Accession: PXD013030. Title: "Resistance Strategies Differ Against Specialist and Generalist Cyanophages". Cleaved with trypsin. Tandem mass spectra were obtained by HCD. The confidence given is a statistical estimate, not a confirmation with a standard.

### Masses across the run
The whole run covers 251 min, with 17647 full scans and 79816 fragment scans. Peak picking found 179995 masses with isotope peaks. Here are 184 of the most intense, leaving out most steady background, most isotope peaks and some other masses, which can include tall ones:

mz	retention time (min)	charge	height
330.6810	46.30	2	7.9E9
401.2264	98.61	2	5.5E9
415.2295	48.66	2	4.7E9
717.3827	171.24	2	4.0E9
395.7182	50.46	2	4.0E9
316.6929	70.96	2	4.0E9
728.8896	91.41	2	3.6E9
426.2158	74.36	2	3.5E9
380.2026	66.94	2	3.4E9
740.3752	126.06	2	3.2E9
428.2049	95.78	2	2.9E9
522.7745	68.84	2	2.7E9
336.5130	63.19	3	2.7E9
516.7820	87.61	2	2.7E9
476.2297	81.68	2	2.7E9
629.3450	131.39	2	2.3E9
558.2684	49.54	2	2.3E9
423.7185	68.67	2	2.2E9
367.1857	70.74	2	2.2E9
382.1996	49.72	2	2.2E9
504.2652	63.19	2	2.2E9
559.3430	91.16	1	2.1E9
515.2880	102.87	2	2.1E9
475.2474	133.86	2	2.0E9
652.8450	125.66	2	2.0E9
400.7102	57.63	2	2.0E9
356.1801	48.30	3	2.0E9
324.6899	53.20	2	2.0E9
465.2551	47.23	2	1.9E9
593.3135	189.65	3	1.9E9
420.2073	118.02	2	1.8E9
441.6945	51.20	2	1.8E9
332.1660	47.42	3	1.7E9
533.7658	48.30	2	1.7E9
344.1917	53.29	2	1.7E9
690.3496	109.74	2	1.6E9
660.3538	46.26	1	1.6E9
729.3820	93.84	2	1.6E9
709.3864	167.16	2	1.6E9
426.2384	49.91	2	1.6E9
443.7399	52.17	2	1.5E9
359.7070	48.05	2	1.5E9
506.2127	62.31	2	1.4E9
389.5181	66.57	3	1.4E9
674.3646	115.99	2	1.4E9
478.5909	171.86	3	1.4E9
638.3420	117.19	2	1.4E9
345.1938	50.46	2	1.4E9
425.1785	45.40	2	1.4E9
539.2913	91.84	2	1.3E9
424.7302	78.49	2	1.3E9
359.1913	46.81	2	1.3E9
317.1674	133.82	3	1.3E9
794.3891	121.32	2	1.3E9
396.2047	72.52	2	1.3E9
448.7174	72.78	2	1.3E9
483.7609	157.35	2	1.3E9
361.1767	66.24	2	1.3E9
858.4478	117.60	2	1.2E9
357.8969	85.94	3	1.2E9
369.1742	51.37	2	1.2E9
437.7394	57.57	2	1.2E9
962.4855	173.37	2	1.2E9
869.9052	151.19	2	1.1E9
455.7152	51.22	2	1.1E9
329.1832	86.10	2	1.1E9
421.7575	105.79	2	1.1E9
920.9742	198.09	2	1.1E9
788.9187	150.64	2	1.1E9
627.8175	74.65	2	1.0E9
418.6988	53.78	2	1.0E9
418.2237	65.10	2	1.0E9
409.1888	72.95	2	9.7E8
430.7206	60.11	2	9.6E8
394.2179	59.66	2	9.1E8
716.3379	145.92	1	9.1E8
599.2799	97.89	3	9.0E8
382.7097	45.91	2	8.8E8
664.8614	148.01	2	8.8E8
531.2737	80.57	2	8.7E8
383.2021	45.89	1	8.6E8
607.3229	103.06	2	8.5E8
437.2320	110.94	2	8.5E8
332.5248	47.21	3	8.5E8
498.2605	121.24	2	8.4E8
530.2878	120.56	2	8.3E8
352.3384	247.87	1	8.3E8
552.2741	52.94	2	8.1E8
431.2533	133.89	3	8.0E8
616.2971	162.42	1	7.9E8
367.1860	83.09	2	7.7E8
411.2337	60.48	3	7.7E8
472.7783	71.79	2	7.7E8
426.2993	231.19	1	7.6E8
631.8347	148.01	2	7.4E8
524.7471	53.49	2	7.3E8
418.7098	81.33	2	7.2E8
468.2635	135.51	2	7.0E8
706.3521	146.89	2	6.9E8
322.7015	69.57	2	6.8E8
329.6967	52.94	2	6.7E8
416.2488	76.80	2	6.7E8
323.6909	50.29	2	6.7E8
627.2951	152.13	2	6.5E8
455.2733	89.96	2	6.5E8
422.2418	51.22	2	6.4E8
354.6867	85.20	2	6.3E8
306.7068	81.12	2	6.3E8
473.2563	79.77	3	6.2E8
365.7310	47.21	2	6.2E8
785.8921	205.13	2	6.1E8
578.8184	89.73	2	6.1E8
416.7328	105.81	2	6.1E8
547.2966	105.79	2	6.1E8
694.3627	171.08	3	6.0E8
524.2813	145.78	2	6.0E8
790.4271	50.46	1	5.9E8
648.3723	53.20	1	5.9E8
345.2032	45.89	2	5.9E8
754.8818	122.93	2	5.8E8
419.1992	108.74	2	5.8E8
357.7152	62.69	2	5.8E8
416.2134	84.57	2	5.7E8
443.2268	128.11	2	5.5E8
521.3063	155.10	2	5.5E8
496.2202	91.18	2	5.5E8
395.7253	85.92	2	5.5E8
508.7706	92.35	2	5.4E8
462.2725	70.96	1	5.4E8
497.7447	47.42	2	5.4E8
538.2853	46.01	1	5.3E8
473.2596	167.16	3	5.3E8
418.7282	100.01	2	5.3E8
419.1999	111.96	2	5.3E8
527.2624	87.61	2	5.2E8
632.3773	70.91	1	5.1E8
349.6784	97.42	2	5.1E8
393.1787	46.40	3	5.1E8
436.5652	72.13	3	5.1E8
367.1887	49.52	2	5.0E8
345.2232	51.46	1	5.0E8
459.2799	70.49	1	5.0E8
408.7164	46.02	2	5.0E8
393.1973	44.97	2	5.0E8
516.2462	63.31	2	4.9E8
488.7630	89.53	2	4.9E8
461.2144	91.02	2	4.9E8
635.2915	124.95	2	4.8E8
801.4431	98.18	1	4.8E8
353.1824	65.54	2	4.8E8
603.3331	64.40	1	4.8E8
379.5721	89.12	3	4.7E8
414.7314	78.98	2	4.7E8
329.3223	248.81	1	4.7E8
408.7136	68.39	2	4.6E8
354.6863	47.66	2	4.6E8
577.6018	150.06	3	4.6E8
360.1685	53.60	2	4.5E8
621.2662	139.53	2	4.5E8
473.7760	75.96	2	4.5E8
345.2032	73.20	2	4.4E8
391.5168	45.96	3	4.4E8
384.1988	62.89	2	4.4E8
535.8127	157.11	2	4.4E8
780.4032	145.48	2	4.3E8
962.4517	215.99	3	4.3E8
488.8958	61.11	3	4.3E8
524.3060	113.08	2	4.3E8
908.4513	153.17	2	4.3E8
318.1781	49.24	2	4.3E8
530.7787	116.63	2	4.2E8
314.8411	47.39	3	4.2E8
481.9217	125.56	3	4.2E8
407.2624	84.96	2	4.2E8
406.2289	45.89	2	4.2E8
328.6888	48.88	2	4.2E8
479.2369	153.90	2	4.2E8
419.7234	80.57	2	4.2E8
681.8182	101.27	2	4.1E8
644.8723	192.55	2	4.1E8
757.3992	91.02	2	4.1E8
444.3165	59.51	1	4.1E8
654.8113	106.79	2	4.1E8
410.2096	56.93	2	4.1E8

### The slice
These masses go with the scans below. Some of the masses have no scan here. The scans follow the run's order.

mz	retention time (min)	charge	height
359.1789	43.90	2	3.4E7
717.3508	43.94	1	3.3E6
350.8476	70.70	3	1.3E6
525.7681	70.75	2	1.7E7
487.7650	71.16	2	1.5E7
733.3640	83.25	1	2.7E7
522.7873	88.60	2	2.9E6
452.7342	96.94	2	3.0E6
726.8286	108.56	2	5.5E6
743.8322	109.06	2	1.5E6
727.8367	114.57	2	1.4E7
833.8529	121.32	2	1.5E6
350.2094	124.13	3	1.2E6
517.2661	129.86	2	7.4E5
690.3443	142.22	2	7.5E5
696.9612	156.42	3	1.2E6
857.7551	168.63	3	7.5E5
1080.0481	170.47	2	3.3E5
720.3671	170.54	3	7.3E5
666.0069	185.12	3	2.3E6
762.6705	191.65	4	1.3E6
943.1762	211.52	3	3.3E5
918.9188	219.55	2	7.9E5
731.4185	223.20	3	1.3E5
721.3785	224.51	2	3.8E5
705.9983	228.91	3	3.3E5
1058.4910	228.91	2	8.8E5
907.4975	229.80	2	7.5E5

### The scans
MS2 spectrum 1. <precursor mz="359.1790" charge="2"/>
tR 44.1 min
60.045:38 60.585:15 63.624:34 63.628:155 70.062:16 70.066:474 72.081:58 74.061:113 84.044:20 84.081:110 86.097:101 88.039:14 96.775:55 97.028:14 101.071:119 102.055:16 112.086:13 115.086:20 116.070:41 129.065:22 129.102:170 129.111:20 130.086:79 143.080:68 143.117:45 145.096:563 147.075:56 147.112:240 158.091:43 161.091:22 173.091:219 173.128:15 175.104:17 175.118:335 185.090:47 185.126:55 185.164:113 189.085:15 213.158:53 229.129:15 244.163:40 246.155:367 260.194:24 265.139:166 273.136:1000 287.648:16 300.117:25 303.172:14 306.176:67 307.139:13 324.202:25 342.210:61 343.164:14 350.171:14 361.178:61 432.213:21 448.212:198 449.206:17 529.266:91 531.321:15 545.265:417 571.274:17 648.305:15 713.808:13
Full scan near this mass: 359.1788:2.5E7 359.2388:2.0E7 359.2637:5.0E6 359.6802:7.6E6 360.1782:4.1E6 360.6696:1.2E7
Matched peaks:
* 175.118 = y1 +R
* 246.155 = y2 +A
* 303.172 = y3 +G
* 432.213 = y4 +E
* 529.266 = y5 +P
* 265.139 = y5²⁺
* 189.085 = b2 +ST
* 158.091 = y1-NH3
* 229.129 = y2-NH3
* 60.045 = a1
* 161.091 = a2
* 350.171 = parent-H2O²⁺
* 70.066 = P immonium
* 74.061 = T immonium
* 84.044 = E-H2O immonium
* 102.055 = E immonium
* 112.086 = R-NH3 immonium
* 129.111 = R immonium
Ranked matches:
* STPEGAR (prob. 0.98)

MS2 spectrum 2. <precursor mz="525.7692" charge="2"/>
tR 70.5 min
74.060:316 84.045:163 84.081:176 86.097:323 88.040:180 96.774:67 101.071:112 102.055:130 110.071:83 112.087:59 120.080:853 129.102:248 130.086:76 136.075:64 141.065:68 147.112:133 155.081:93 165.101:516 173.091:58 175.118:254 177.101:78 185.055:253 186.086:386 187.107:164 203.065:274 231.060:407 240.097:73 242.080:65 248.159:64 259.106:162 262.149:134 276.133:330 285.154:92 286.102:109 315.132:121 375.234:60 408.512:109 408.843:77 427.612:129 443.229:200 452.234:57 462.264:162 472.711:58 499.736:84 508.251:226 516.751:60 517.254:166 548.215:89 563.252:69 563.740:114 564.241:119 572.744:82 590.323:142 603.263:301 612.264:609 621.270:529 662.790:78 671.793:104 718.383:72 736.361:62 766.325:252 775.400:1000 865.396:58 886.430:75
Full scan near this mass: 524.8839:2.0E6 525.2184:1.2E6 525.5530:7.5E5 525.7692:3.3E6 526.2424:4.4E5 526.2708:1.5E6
Matched peaks:
* 175.118 = y1 +R
* 262.149 = y2 +S
* 375.234 = y3 +I
* 462.264 = y4 +S
* 590.323 = y5 +Q
* 718.383 = y6 +Q
* 775.400 = y7 +G
* 452.234 = y8²⁺ +Q
* 276.133 = b2 +FQ
* 886.430 = y8-NH3
* 443.229 = y8-H2O²⁺
* 259.106 = b2-NH3
* 517.254 = parent-NH3²⁺
* 84.045 = Q-NH3 immonium
* 86.097 = L/I immonium
* 101.071 = Q immonium
* 112.087 = R-NH3 immonium
* 120.080 = F immonium
Ranked matches:
* FQGQQSISR (prob. 0.99)

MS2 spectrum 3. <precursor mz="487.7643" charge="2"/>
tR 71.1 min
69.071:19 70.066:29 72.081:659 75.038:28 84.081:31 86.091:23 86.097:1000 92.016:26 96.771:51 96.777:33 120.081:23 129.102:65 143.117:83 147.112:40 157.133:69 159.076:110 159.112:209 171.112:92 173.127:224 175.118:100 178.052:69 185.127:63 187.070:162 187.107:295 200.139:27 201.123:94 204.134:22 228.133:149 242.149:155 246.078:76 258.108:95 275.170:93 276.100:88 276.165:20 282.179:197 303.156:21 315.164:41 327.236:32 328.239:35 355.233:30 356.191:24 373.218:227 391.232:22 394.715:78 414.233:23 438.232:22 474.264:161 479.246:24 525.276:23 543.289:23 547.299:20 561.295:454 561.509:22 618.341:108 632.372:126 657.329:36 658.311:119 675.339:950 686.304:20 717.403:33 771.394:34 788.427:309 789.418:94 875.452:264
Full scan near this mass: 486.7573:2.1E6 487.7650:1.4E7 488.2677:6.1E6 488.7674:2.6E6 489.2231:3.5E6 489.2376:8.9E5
Matched peaks:
* 175.118 = y1 +R
* 276.165 = y2 +T
* 373.218 = y3 +P
* 474.264 = y4 +T
* 561.295 = y5 +S
* 675.339 = y6 +N
* 788.427 = y7 +I
* 394.715 = y7²⁺
* 875.452 = y8 +S
* 438.232 = y8²⁺
* 187.107 = b2 +VS
* 414.233 = b4 +IN
* 356.191 = y3-NH3
* 543.289 = y5-H2O
* 657.329 = y6-H2O
* 658.311 = y6-NH3
* 771.394 = y7-NH3
* 282.179 = b3-H2O
* 159.112 = a2
* 479.246 = parent-NH3²⁺
* 173.127 = int(SI-CO)
* 200.139 = int(IN-CO)
* 201.123 = int(SI)
* 228.133 = int(IN)
* 315.164 = int(SIN)
* 70.066 = P immonium
* 72.081 = V immonium
* 86.097 = L/I immonium
Ranked matches:
* VSINSTPTR (prob. 0.99)

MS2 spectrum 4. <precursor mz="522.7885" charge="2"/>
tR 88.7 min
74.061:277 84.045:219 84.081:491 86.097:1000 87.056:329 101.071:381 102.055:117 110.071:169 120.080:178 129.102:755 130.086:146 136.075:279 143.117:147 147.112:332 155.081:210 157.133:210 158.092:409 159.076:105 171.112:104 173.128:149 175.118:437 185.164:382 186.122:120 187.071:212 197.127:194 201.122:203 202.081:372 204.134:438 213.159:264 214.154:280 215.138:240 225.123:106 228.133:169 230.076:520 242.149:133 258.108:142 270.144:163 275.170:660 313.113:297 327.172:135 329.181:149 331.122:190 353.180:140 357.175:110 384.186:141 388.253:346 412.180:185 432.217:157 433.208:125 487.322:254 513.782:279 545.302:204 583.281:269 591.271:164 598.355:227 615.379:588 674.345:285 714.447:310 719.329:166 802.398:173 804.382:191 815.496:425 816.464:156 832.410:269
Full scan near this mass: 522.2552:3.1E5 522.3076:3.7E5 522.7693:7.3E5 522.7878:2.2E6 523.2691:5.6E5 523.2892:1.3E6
Matched peaks:
* 147.112 = y1 +K
* 204.134 = y2 +G
* 275.170 = y3 +A
* 388.253 = y4 +I
* 487.322 = y5 +V
* 615.379 = y6 +Q
* 714.447 = y7 +V
* 815.496 = y8 +T
* 230.076 = b2 +[+57.0215]-GD
* 331.122 = b3 +T
* 129.102 = y1-H2O
* 130.086 = y1-NH3
* 186.122 = y2-H2O
* 598.355 = y6-NH3
* 313.113 = b3-H2O
* 412.180 = b4-H2O
* 87.056 = a1
* 202.081 = a2
* 513.782 = parent-H2O²⁺
* 173.128 = int(TV-CO)
* 185.164 = int(VI-CO)
* 201.122 = int(TV)
* 213.159 = int(VI)
* 228.133 = int(VQ)
* 242.149 = int(IAG)
* 329.181 = int(TVQ)
* 74.061 = T immonium
* 84.045 = Q-NH3 immonium
* 84.081 = K-NH3 immonium
* 86.097 = L/I immonium
* 101.071 = Q immonium
Ranked matches:
* [+57.0215]-GDTVQVIAGK (prob. 0.65)
* GD[+57.0215]TVQVIAGK (prob. 0.05)
Positional isomers that this scan does not fully resolve.

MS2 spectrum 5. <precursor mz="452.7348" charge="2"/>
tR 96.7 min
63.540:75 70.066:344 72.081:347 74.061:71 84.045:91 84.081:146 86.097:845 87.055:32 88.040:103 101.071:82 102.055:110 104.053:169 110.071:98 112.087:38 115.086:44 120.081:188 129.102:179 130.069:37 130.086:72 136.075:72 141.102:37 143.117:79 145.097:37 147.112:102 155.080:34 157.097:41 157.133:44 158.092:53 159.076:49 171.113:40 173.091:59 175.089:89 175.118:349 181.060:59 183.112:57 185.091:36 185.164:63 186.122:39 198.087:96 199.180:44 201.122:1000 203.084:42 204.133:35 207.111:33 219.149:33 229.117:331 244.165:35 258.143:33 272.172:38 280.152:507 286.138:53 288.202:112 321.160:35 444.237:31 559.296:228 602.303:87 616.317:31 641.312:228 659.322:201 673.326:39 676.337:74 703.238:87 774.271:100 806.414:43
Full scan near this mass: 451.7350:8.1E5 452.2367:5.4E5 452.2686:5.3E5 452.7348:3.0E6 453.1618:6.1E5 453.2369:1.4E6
Matched peaks: no ion series assigned
Ranked matches: not identified

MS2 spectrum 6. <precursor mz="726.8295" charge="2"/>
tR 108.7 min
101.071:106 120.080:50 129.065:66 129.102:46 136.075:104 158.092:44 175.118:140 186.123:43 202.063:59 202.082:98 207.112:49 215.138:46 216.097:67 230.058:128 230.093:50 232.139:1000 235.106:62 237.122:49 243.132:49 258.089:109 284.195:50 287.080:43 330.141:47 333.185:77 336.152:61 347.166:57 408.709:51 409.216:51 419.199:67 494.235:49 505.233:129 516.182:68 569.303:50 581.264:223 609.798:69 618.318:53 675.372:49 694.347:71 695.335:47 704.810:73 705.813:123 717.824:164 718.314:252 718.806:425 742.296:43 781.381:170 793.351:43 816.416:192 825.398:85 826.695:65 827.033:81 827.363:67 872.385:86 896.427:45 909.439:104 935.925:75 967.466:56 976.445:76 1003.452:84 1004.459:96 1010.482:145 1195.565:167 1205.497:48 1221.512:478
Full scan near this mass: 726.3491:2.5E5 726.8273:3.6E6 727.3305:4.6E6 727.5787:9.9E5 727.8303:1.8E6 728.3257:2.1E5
Matched peaks: no ion series assigned
Ranked matches: not identified

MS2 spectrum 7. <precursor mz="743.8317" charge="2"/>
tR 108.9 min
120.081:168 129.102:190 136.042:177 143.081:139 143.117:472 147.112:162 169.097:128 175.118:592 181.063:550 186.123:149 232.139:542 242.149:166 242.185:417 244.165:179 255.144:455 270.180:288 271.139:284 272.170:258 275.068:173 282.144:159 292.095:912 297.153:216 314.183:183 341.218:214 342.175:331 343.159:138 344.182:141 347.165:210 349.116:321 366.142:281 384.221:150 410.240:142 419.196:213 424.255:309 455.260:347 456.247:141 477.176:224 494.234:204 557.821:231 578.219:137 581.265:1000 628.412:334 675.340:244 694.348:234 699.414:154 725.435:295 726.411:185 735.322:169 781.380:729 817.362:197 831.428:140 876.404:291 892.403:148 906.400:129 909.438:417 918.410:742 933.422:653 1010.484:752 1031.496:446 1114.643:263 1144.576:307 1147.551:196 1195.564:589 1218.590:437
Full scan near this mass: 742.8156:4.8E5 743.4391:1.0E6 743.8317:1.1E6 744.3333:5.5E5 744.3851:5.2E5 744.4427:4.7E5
Matched peaks:
* 175.118 = y1 +R
* 232.139 = y2 +G
* 347.165 = y3 +D
* 494.234 = y4 +F
* 581.265 = y5 +S
* 694.348 = y6 +I
* 781.380 = y7 +S
* 909.438 = y8 +Q
* 1010.484 = y9 +T
* 1195.564 = y11 +GQ
* 292.095 = b2 +M[+31.9898]Q
* 349.116 = b3 +G
* 477.176 = b4 +Q
* 578.219 = b5 +T
* 906.400 = b8 +QSI
* 275.068 = b2-NH3
* 136.042 = a1
* 735.322 = parent-NH3²⁺
* 120.081 = F immonium
Ranked matches:
* M[+31.9898]QGQTQSISFDGR (prob. 0.85)

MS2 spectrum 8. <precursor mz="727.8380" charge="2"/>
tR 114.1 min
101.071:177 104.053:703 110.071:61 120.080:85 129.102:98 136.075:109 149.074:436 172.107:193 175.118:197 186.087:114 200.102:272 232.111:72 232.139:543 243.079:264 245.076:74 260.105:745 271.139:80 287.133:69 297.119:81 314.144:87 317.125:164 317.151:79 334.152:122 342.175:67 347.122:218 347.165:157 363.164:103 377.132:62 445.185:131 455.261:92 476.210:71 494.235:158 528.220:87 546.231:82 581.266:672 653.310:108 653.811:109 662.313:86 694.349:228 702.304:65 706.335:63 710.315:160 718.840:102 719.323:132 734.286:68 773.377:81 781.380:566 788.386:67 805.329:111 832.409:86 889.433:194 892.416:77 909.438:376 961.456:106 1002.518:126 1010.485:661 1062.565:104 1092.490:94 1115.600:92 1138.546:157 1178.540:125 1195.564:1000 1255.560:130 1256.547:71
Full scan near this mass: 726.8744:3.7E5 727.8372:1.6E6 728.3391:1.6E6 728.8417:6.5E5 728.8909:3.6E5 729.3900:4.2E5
Relative to scan 7, this peptide measures about 31.99 Da lighter. The peaks in common include that scan's y3, y4, y5, y6, y7, y8, y9 and y11. Shifted by that mass: that scan's b2 to 260.105, b3 to 317.125, b4 to 445.185, b5 to 546.231.
Matched peaks:
* 175.118 = y1 +R
* 232.139 = y2 +G
* 347.165 = y3 +D
* 494.235 = y4 +F
* 581.266 = y5 +S
* 694.349 = y6 +I
* 781.380 = y7 +S
* 909.438 = y8 +Q
* 1010.485 = y9 +T
* 1138.546 = y10 +Q
* 1195.564 = y11 +G
* 662.313 = y12²⁺ +Q
* 260.105 = b2 +MQ
* 317.125 = b3 +G
* 445.185 = b4 +Q
* 546.231 = b5 +T
* 892.416 = y8-NH3
* 1178.540 = y11-NH3
* 653.310 = y12-H2O²⁺
* 243.079 = b2-NH3
* 528.220 = b5-H2O
* 232.111 = a2
* 719.323 = parent-NH3²⁺
* 186.087 = int(QG)
* 287.133 = int(GQT)
* 314.144 = int(QGQ)
* 101.071 = Q immonium
* 104.053 = M immonium
* 120.080 = F immonium
* 653.811 = y12-H2O²⁺+i
Ranked matches:
* MQGQTQSISFDGR (prob. 0.99)

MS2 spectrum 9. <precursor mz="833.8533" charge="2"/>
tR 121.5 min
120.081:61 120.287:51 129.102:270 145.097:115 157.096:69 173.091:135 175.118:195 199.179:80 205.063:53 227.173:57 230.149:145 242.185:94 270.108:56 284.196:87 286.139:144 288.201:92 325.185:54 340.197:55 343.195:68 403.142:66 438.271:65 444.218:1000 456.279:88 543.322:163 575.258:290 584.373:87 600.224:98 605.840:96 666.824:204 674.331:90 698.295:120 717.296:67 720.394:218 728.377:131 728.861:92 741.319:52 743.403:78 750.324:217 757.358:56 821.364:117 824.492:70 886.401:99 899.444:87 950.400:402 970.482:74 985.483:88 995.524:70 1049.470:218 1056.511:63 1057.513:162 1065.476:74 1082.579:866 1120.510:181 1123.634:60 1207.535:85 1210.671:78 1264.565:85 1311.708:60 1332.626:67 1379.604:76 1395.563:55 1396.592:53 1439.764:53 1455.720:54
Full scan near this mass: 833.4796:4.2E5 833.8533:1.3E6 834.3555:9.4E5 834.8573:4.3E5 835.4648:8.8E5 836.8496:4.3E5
Matched peaks:
* 175.118 = y1 +R
* 444.218 = y4 +PGD
* 575.258 = y5 +M
* 674.331 = y6 +V
* 821.364 = y7 +M[+15.9949]
* 950.400 = y8 +E
* 1049.470 = y9 +V
* 1120.510 = y10 +A
* 1207.535 = y11 +S
* 1264.565 = y12 +G
* 1379.604 = y13 +D
* 173.091 = b2 +TA
* 403.142 = b4 +DD
* 717.296 = b8
* 757.358 = y7-CH4SO
* 886.401 = y8-CH4SO
* 1056.511 = y10-CH4SO
* 270.108 = b3-H2O
* 600.224 = b7-H2O
* 145.097 = a2
Ranked matches:
* TADDGSAVEM[+15.9949]VMPGDR (prob. 0.99)

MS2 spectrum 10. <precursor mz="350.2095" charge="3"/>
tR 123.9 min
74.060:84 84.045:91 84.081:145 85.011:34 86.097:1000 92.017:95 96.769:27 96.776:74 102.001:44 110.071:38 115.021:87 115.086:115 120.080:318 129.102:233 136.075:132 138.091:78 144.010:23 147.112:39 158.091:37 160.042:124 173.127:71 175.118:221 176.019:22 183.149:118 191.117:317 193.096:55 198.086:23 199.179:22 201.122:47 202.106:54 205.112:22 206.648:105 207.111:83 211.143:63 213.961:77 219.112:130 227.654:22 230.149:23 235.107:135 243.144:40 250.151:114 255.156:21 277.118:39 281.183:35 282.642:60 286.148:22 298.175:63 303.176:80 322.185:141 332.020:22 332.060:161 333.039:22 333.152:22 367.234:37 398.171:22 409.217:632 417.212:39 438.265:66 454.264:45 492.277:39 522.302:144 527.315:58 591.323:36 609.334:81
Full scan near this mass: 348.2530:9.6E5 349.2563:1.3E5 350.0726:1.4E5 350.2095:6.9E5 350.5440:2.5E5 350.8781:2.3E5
Matched peaks:
* 175.118 = y1 +R
* 322.185 = y2 +F
* 409.217 = y3 +S
* 205.112 = y3²⁺
* 522.302 = y4 +L
* 609.334 = y5 +S
* 230.149 = b2 +TK
* 527.315 = b5 +PLS
* 158.091 = y1-NH3
* 591.323 = y5-H2O
* 255.156 = b5-H2O²⁺
* 74.060 = a1
* 173.127 = int(LS-CO)
* 183.149 = int(PL-CO)
* 201.122 = int(LS)
* 207.111 = int(SF-CO)
* 211.143 = int(PL)
* 235.107 = int(SF)
* 298.175 = int(PLS)
* 84.081 = K-NH3 immonium
* 86.097 = L/I immonium
* 120.080 = F immonium
Ranked matches:
* TKPLSLSFR (prob. 0.99)

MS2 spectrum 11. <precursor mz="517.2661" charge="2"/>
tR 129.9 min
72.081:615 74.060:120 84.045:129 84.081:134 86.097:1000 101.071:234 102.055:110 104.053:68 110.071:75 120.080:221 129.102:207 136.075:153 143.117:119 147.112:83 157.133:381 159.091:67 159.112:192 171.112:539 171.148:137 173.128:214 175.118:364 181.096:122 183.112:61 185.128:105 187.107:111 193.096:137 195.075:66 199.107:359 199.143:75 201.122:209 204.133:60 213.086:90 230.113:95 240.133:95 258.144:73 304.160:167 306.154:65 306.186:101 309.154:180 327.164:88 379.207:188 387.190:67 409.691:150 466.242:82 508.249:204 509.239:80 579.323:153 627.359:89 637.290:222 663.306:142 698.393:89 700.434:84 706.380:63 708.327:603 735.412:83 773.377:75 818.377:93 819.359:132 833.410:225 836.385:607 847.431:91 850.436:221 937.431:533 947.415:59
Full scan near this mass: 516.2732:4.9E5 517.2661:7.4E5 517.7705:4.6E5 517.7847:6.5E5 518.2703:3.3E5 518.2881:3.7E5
Matched peaks:
* 175.118 = y1 +R
* 304.160 = y2 +E
* 663.306 = y5 +FPD
* 833.410 = y7 +GL
* 201.122 = b2 +VT
* 258.144 = b3 +G
* 183.112 = b2-H2O
* 240.133 = b3-H2O
* 173.128 = a2
* 72.081 = V immonium
* 74.060 = T immonium
* 84.045 = E-H2O immonium
* 86.097 = L/I immonium
* 102.055 = E immonium
* 120.080 = F immonium
Ranked matches:
* VTGLFPDER (prob. 0.98)

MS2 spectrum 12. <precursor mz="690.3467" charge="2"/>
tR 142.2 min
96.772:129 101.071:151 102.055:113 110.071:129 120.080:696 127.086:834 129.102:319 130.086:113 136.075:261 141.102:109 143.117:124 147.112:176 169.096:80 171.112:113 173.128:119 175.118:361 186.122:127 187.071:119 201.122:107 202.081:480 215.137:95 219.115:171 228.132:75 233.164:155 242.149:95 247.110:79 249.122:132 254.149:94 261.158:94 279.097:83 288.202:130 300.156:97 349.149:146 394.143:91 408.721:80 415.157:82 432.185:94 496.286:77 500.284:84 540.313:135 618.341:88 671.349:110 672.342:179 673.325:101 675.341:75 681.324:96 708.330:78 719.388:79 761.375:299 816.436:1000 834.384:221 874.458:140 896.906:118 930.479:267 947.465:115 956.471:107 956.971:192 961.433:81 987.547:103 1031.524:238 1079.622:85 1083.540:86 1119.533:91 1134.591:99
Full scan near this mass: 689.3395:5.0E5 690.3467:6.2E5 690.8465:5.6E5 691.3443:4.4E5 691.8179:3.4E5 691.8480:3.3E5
Matched peaks:
* 175.118 = y1 +R
* 288.202 = y2 +L
* 618.341 = y6
* 719.388 = y7 +T
* 816.436 = y8 +P
* 408.721 = y8²⁺
* 930.479 = y9 +N
* 1031.524 = y10 +T
* 202.081 = b2 +SN
* 349.149 = b3 +F
* 432.185 = b4-H2O
* 120.080 = F immonium
Ranked matches:
* SNFTNPTGMAALR (prob. 0.90)
Probable second peptide in the scan: M[+15.9949]VM[+15.9949]LLAGEESIR, 2+, precursor 690.85. Ions: b2 247.110, b3 394.143, y7 761.375, y8 874.458, y9 987.547

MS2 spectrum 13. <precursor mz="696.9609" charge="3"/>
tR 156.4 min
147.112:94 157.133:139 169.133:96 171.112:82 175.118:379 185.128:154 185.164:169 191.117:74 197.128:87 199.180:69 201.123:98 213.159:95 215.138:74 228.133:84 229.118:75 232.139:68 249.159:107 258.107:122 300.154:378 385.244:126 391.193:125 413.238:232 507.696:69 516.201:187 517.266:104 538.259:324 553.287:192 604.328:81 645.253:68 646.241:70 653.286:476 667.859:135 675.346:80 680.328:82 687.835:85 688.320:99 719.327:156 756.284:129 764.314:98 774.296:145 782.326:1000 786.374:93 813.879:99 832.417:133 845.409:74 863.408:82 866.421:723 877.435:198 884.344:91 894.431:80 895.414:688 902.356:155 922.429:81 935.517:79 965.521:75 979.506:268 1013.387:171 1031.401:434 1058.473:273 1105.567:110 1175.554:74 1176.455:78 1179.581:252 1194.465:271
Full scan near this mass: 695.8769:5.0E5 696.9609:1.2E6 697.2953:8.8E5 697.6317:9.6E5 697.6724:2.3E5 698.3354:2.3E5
Matched peaks:
* 175.118 = y1 +R
* 391.193 = y3 +TD
* 538.259 = y4 +F
* 653.286 = y5 +D
* 782.326 = y6 +E
* 895.414 = y7 +I
* 1058.473 = y8 +Y
* 646.241 = b5
* 774.296 = b6 +Q
* 902.356 = b7 +Q
* 1031.401 = b8 +E
* 516.201 = b8²⁺
* 1194.465 = b9 +Y
* 764.314 = y6-H2O
* 756.284 = b6-H2O
* 884.344 = b7-H2O
* 1013.387 = b8-H2O
* 507.696 = b8-NH3²⁺
* 1176.455 = b9-H2O
* 258.107 = int(QE)
Ranked matches:
* ETDHYQQEYIEDFTDR (prob. 0.99)

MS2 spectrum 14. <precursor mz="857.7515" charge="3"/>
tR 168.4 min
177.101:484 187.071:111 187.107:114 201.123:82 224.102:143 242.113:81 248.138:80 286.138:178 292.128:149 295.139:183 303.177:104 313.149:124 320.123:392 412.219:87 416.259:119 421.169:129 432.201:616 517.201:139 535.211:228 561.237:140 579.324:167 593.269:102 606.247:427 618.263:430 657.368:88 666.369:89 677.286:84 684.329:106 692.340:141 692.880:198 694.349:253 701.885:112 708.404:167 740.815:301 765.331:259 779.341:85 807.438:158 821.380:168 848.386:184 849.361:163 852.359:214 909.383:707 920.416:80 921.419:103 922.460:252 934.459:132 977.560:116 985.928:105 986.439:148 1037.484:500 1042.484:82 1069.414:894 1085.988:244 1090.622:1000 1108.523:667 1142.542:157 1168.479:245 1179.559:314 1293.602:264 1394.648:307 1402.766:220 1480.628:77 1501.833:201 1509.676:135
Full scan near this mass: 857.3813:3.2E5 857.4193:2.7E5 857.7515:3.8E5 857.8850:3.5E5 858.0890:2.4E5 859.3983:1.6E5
Matched peaks:
* 432.201 = y3 +PC[+57.0215]R
* 561.237 = y4 +E
* 618.263 = y5 +G
* 765.331 = y6 +F
* 852.359 = y7 +S
* 909.383 = y8 +G
* 1069.414 = y9 +C[+57.0215]
* 535.211 = y9²⁺
* 1168.479 = y10 +V
* 1480.628 = y14
* 740.815 = y14²⁺
* 708.404 = b7
* 1090.622 = b11
* 666.369 = b14²⁺ +PGS
* 1402.766 = b15 +A
* 701.885 = b15²⁺
* 1501.833 = b16 +V
* 657.368 = b14-H2O²⁺
* 692.880 = b15-H2O²⁺
* 187.071 = int(GE)
* 224.102 = int(PGS-H2O)
* 242.113 = int(PGS)
* 292.128 = int(GSF)
* 313.149 = int(PGSA)
* 412.219 = int(PGSAV)
* 421.169 = int(SFGE)
Ranked matches:
* STGVLLHPTALPGSAVC[+57.0215]GSFGEPC[+57.0215]R at M+1 (prob. 0.99)

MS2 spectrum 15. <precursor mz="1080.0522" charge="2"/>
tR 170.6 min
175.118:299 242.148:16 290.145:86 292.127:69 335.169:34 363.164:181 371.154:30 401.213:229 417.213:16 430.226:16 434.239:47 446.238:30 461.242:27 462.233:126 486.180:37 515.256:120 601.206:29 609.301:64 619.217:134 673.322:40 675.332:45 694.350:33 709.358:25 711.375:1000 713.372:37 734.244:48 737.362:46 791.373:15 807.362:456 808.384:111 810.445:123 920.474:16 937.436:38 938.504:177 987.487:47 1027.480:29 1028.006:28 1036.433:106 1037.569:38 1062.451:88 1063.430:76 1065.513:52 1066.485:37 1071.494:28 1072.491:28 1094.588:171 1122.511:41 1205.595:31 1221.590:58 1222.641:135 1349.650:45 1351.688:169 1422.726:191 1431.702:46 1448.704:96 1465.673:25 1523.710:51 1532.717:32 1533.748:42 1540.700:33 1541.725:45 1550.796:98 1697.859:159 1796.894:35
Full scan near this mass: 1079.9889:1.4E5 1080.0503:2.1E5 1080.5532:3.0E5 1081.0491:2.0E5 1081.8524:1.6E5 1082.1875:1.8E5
Matched peaks:
* 175.118 = y1 +R
* 401.213 = y3 +PE
* 515.256 = y4 +N
* 711.375 = y6 +PV
* 810.445 = y7 +V
* 938.504 = y8 +Q
* 1037.569 = y9 +V
* 1094.588 = y10 +G
* 1222.641 = y11 +Q
* 1351.688 = y12 +E
* 1422.726 = y13 +A
* 1550.796 = y14 +Q
* 1697.859 = y15 +F
* 1796.894 = y16 +V
* 292.127 = b3 +GAY
* 363.164 = b4 +A
* 462.233 = b5 +V
* 609.301 = b6 +F
* 737.362 = b7 +Q
* 808.384 = b8 +A
* 937.436 = b9 +E
* 1065.513 = b10 +Q
* 1122.511 = b11 +G
* 1221.590 = b12 +V
* 1349.650 = b13 +Q
* 1448.704 = b14 +V
* 694.350 = y6-NH3
* 1533.748 = y14-NH3
* 791.373 = b8-NH3
* 1431.702 = b14-NH3
* 335.169 = a4
* 434.239 = a5
* 446.238 = int(AVFQ)
Ranked matches:
* GAYAVFQAEQGVQVPVNPER (prob. 0.90)

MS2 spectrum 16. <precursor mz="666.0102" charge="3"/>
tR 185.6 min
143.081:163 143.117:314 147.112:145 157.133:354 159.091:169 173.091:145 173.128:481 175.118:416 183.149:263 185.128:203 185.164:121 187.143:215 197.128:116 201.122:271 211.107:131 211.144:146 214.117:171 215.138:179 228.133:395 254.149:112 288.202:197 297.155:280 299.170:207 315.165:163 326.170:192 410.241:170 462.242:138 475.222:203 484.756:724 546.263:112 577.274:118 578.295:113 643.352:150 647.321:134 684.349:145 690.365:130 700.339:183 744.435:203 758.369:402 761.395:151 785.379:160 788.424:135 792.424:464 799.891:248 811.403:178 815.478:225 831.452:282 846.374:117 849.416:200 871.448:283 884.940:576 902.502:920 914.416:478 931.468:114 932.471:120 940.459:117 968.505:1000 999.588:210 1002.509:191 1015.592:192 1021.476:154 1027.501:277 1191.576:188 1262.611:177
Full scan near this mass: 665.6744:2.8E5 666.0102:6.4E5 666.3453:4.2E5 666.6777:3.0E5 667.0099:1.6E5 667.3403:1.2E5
Matched peaks:
* 175.118 = y1 +R
* 462.242 = y3 +WT
* 577.274 = y4 +D
* 690.365 = y5 +I
* 761.395 = y6 +A
* 1021.476 = y8 +ME
* 1191.576 = y10 +GL
* 1262.611 = y11 +A
* 700.339 = y12²⁺ +H
* 799.891 = y15²⁺ +AAG
* 849.416 = y16²⁺ +V
* 884.940 = y17²⁺ +A
* 228.133 = b2 +VQ
* 299.170 = b3 +A
* 940.459 = y18-NH3²⁺
* 211.107 = b2-NH3
* 159.091 = W immonium
Ranked matches:
* VQAVAAGHAGLMEAIDWTR (prob. 0.90)
Probable second peptide in the scan: LKAENNDELPLDFTFTK, 3+, precursor 665.67. Ions: y1 147.112, y6 758.369, b7 785.379, y7 871.448, b8 914.416, y8 968.505, b9 1027.501

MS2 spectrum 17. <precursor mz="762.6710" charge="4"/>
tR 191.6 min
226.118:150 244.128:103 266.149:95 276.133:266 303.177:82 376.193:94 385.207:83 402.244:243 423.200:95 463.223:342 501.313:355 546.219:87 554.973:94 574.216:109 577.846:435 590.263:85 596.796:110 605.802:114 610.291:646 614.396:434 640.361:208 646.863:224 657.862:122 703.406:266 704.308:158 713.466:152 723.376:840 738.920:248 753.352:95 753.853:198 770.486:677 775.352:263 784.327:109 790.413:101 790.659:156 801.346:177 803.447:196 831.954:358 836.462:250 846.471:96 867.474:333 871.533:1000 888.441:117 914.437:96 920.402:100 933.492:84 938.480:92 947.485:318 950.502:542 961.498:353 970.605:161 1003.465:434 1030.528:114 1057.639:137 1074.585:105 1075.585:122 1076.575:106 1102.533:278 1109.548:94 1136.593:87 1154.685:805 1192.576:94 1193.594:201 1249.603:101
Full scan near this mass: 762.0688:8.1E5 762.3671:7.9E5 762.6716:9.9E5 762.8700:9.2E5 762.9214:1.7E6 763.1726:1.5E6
Matched peaks:
* 303.177 = y2 +QR
* 402.244 = y3 +V
* 501.313 = y4 +V
* 614.396 = y5 +L
* 713.466 = y6 +V
* 770.486 = y7 +G
* 871.533 = y8 +T
* 970.605 = y9 +V
* 1057.639 = y10 +S
* 1154.685 = y11 +P
* 577.846 = y11²⁺
* 657.862 = y12²⁺ +C[+57.0215]
* 244.128 = b2 +DK
* 640.361 = b6
* 646.863 = b13²⁺
* 703.406 = b14²⁺ +L
* 738.920 = b15²⁺ +A
* 803.447 = b16²⁺ +E
* 831.954 = b17²⁺ +G
* 554.973 = b17³⁺
* 867.474 = b18²⁺ +A
* 947.485 = b19²⁺ +C[+57.0215]
* 226.118 = b2-H2O
* 938.480 = b19-H2O²⁺
* 1030.528 = b21-H2O²⁺
* 385.207 = int(ALAE)
Ranked matches:
* DKPVSLKPAVDAALAEGAC[+57.0215]PSVTGVLVVQR (prob. 0.99)

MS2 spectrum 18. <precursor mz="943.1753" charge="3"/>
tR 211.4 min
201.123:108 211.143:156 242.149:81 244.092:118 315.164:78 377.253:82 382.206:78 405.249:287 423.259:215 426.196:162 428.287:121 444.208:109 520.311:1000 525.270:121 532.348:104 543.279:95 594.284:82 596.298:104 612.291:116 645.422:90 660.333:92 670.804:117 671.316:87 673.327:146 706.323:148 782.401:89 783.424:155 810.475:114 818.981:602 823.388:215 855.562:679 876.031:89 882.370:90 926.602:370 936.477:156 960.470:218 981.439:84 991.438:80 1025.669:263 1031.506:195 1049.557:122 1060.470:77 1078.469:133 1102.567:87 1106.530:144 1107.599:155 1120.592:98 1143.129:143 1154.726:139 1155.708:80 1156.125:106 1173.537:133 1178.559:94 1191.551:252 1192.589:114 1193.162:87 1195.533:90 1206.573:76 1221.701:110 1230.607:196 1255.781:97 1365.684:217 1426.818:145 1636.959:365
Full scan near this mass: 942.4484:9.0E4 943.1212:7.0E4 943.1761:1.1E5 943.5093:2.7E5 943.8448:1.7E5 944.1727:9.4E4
Matched peaks:
* 532.348 = y4
* 645.422 = y5 +I
* 855.562 = y7 +PI
* 428.287 = y7²⁺
* 926.602 = y8 +A
* 1025.669 = y9 +V
* 1154.726 = y10 +E
* 1255.781 = y11 +T
* 1426.818 = y13 +GN
* 1636.959 = y15 +PL
* 818.981 = y15²⁺
* 1107.599 = y20²⁺
* 1143.129 = y21²⁺ +A
* 201.123 = b2 +SL
* 315.164 = b4 +GG
* 444.208 = b5 +E
* 543.279 = b6 +V
* 1078.469 = b11
* 1191.551 = b12 +L
* 810.475 = y15-NH3²⁺
* 426.196 = b5-H2O
* 525.270 = b6-H2O
* 596.298 = b7-H2O
* 1060.470 = b11-H2O
* 1173.537 = b12-H2O
* 211.143 = int(LP)
* 244.092 = int(GGE)
* 382.206 = int(PLGN)
Ranked matches:
* SLGGEVAGEDYLPLGNTEVAPIISK[+57.0215]IK (prob. 0.65)
* SLGGEVAGEDYLPLGNTEVAPIISKIK[+57.0215] (prob. 0.05)
Positional isomers that this scan does not fully resolve.

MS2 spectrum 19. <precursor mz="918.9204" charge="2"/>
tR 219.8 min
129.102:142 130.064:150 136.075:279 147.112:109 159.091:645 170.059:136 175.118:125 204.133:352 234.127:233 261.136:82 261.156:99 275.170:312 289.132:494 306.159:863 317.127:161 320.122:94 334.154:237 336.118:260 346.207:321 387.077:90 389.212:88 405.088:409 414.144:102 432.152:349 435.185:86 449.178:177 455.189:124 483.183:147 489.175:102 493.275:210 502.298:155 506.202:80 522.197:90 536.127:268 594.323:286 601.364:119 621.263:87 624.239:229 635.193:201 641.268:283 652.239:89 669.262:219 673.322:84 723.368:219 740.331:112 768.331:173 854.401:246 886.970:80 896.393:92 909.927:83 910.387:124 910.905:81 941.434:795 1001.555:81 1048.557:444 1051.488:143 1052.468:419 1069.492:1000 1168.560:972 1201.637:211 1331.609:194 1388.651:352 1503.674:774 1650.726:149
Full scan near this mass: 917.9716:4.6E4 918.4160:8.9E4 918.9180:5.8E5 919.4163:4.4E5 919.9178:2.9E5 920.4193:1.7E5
Matched peaks:
* 147.112 = y1 +K
* 204.133 = y2 +G
* 275.170 = y3 +A
* 346.207 = y4 +A
* 493.275 = y5 +F
* 594.323 = y6 +T
* 723.368 = y7 +E
* 854.401 = y8 +M
* 941.434 = y9 +S
* 1069.492 = y10 +Q
* 1168.560 = y11 +V
* 1388.651 = y13 +GY
* 1503.674 = y14 +D
* 1650.726 = y15 +F
* 334.154 = b2 +WF
* 449.178 = b3 +D
* 506.202 = b4 +G
* 669.262 = b5 +Y
* 768.331 = b6 +V
* 896.393 = b7 +Q
* 129.102 = y1-H2O
* 1051.488 = y10-H2O
* 1052.468 = y10-NH3
* 306.159 = a2
* 641.268 = a5
* 320.122 = int(FDG)
* 336.118 = int(DGY)
* 435.185 = int(DGYV)
* 483.183 = int(FDGY)
* 136.075 = Y immonium
* 159.091 = W immonium
Ranked matches:
* WFDGYVQSMETFAAGK (prob. 0.99)

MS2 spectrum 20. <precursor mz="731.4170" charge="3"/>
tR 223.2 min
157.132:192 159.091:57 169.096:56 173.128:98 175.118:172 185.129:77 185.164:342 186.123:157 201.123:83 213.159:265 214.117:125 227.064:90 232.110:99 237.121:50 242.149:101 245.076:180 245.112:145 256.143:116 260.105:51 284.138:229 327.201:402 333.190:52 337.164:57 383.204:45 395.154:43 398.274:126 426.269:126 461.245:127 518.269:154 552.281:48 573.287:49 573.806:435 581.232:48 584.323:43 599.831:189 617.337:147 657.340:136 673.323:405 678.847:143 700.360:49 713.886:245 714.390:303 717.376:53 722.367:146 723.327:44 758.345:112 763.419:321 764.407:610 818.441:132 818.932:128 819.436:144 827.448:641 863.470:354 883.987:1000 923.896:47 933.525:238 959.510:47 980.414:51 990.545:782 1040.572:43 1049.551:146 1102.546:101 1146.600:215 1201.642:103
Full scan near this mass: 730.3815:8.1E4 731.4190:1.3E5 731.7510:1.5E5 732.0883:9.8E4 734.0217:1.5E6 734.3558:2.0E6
Matched peaks:
* 700.360 = y6
* 599.831 = y10²⁺
* 657.340 = y11²⁺ +D
* 713.886 = y12²⁺ +L
* 763.419 = y13²⁺ +V
* 827.448 = y14²⁺ +Q
* 883.987 = y15²⁺ +L
* 933.525 = y16²⁺ +V
* 990.545 = y17²⁺ +N
* 213.159 = b2 +LV
* 327.201 = b3 +N
* 426.269 = b4 +V
* 818.441 = y14-H2O²⁺
* 818.932 = y14-NH3²⁺
* 185.164 = a2
* 398.274 = a4
* 169.096 = int(PA)
* 186.123 = int(VN-CO)
* 214.117 = int(VN)
* 242.149 = int(LQ)
* 714.390 = y12²⁺+i
* 819.436 = y14-NH3²⁺+i
Ranked matches:
* LVNVLQVLDLTQRPAVERE (prob. 0.99)

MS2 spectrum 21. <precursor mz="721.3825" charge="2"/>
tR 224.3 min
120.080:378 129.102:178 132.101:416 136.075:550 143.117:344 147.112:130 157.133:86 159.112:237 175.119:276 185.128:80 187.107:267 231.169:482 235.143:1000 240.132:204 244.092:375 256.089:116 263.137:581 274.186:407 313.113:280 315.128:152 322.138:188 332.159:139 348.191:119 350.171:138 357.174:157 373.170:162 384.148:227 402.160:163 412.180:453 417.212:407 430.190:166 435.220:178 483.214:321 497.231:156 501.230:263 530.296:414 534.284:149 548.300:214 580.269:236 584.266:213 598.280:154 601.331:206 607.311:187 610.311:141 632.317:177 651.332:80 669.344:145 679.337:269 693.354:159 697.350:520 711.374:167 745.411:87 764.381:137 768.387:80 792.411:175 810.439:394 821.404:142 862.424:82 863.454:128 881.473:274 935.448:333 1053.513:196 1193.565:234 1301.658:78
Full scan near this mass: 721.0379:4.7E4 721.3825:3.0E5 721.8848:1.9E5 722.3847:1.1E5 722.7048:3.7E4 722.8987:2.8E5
Matched peaks:
* 132.101 = y1 +L
* 231.169 = y2 +V
* 632.317 = y7
* 745.411 = y8 +L
* 263.137 = b2 +YV
* 350.171 = b3 +S
* 584.266 = b5 +YA
* 697.350 = b6 +L
* 810.439 = b7 +L
* 881.473 = b8 +A
* 1053.513 = b10 +GD
* 332.159 = b3-H2O
* 679.337 = b6-H2O
* 863.454 = b8-H2O
* 1193.565 = b12-H2O
* 235.143 = a2
* 244.092 = int(AGD)
* 315.128 = int(AGDA)
* 322.138 = int(SYA)
* 348.191 = int(YAL)
* 357.174 = int(LAGD)
* 373.170 = int(DASV)
* 435.220 = int(SYAL)
* 136.075 = Y immonium
Ranked matches:
* YVSYALLAGDASVL (prob. 0.99)

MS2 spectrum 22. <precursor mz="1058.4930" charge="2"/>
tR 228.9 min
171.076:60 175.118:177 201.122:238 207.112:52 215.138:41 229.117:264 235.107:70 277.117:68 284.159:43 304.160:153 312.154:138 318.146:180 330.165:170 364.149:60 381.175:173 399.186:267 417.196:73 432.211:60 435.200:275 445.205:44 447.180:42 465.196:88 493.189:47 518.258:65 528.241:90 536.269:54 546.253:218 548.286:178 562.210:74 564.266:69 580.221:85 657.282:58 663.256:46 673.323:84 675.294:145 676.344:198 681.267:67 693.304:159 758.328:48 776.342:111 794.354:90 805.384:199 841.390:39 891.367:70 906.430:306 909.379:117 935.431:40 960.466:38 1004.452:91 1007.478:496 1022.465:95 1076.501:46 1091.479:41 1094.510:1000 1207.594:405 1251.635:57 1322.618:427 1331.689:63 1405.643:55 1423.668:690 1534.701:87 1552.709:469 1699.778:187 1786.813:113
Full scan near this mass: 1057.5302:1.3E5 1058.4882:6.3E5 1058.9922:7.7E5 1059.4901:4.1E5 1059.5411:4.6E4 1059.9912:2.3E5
Matched peaks:
* 175.118 = y1 +R
* 304.160 = y2 +E
* 435.200 = y3 +M
* 548.286 = y4 +L
* 676.344 = y5 +Q
* 805.384 = y6 +E
* 906.430 = y7 +T
* 1007.478 = y8 +T
* 1094.510 = y9 +S
* 1207.594 = y10 +L
* 1322.618 = y11 +D
* 1423.668 = y12 +T
* 1552.709 = y13 +E
* 1699.778 = y14 +F
* 1786.813 = y15 +S
* 229.117 = b2 +DL
* 330.165 = b3 +T
* 417.196 = b4 +S
* 564.266 = b5 +F
* 693.304 = b6 +E
* 794.354 = b7 +T
* 909.379 = b8 +D
* 1022.465 = b9 +L
* 1076.501 = y9-H2O
* 1534.701 = y13-H2O
* 841.390 = y14-H2O²⁺
* 935.431 = y16-H2O²⁺
* 312.154 = b3-H2O
* 399.186 = b4-H2O
* 546.253 = b5-H2O
* 675.294 = b6-H2O
* 776.342 = b7-H2O
* 891.367 = b8-H2O
* 1004.452 = b9-H2O
* 1091.479 = b10-H2O
* 201.122 = a2
* 536.269 = a5
* 207.112 = int(SF-CO)
* 215.138 = int(LT)
* 235.107 = int(SF)
* 277.117 = int(FE)
* 364.149 = int(SFE)
* 465.196 = int(TSFE)
* 493.189 = int(FETD)
Ranked matches:
* DLTSFETDLSTTEQLMER (prob. 0.99)

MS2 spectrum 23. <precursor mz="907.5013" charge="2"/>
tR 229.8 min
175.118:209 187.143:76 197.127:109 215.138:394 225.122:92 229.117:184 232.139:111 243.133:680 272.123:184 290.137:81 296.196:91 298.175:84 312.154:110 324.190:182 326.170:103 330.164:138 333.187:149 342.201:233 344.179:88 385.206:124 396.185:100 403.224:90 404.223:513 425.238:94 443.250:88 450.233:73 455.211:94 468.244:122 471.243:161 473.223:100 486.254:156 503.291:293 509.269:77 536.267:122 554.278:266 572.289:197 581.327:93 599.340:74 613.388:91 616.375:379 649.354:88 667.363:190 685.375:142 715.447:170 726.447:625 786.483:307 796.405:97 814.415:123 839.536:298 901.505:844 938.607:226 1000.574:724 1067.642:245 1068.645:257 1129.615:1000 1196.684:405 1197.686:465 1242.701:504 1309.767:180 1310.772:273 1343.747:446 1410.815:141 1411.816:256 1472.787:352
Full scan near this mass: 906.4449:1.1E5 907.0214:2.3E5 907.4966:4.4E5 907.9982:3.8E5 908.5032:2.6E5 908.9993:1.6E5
Matched peaks:
* 175.118 = y1 +R
* 232.139 = y2 +G
* 333.187 = y3 +T
* 404.223 = y4 +A
* 503.291 = y5 +V
* 616.375 = y6 +L
* 715.447 = y7 +V
* 786.483 = y8 +A
* 901.505 = y9 +D
* 1000.574 = y10 +V
* 1129.615 = y11 +E
* 1242.701 = y12 +L
* 1343.747 = y13 +T
* 1472.787 = y14 +E
* 243.133 = b2 +EL
* 342.201 = b3 +V
* 471.243 = b4 +E
* 572.289 = b5 +T
* 685.375 = b6 +L
* 814.415 = b7 +E
* 225.122 = b2-H2O
* 324.190 = b3-H2O
* 554.278 = b5-H2O
* 667.363 = b6-H2O
* 796.405 = b7-H2O
* 215.138 = a2
* 443.250 = a4
* 229.117 = int(VE)
* 312.154 = int(VET-H2O)
* 326.170 = int(ETL-H2O)
* 330.164 = int(VET)
* 344.179 = int(ETL)
* 385.206 = int(VDAV)
* 473.223 = int(ETLE)
Ranked matches:
* ELVETLEVDAVLVATGR (prob. 0.99)

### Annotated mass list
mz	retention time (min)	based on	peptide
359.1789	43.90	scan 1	STPEGAR
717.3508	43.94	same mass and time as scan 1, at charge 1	STPEGAR
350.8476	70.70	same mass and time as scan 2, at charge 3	FQGQQSISR
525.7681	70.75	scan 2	FQGQQSISR
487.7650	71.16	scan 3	VSINSTPTR
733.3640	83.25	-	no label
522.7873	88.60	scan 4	[+57.0215]-GDTVQVIAGK (uncertain)
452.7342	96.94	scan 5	no label
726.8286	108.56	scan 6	no label
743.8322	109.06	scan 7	M[+31.9898]QGQTQSISFDGR
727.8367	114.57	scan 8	MQGQTQSISFDGR
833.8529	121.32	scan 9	TADDGSAVEM[+15.9949]VMPGDR
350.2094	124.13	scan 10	TKPLSLSFR
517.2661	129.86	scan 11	VTGLFPDER
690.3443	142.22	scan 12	SNFTNPTGMAALR
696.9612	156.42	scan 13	ETDHYQQEYIEDFTDR
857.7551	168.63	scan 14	STGVLLHPTALPGSAVC[+57.0215]GSFGEPC[+57.0215]R at M+1
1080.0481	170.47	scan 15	GAYAVFQAEQGVQVPVNPER
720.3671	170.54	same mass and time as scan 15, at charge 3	GAYAVFQAEQGVQVPVNPER
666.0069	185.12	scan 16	VQAVAAGHAGLMEAIDWTR
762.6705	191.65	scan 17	DKPVSLKPAVDAALAEGAC[+57.0215]PSVTGVLVVQR
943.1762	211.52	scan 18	SLGGEVAGEDYLPLGNTEVAPIISK[+57.0215]IK (uncertain)
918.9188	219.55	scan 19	WFDGYVQSMETFAAGK
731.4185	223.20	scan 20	LVNVLQVLDLTQRPAVERE
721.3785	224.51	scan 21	YVSYALLAGDASVL
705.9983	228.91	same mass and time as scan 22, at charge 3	DLTSFETDLSTTEQLMER
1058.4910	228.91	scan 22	DLTSFETDLSTTEQLMER
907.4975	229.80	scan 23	ELVETLEVDAVLVATGR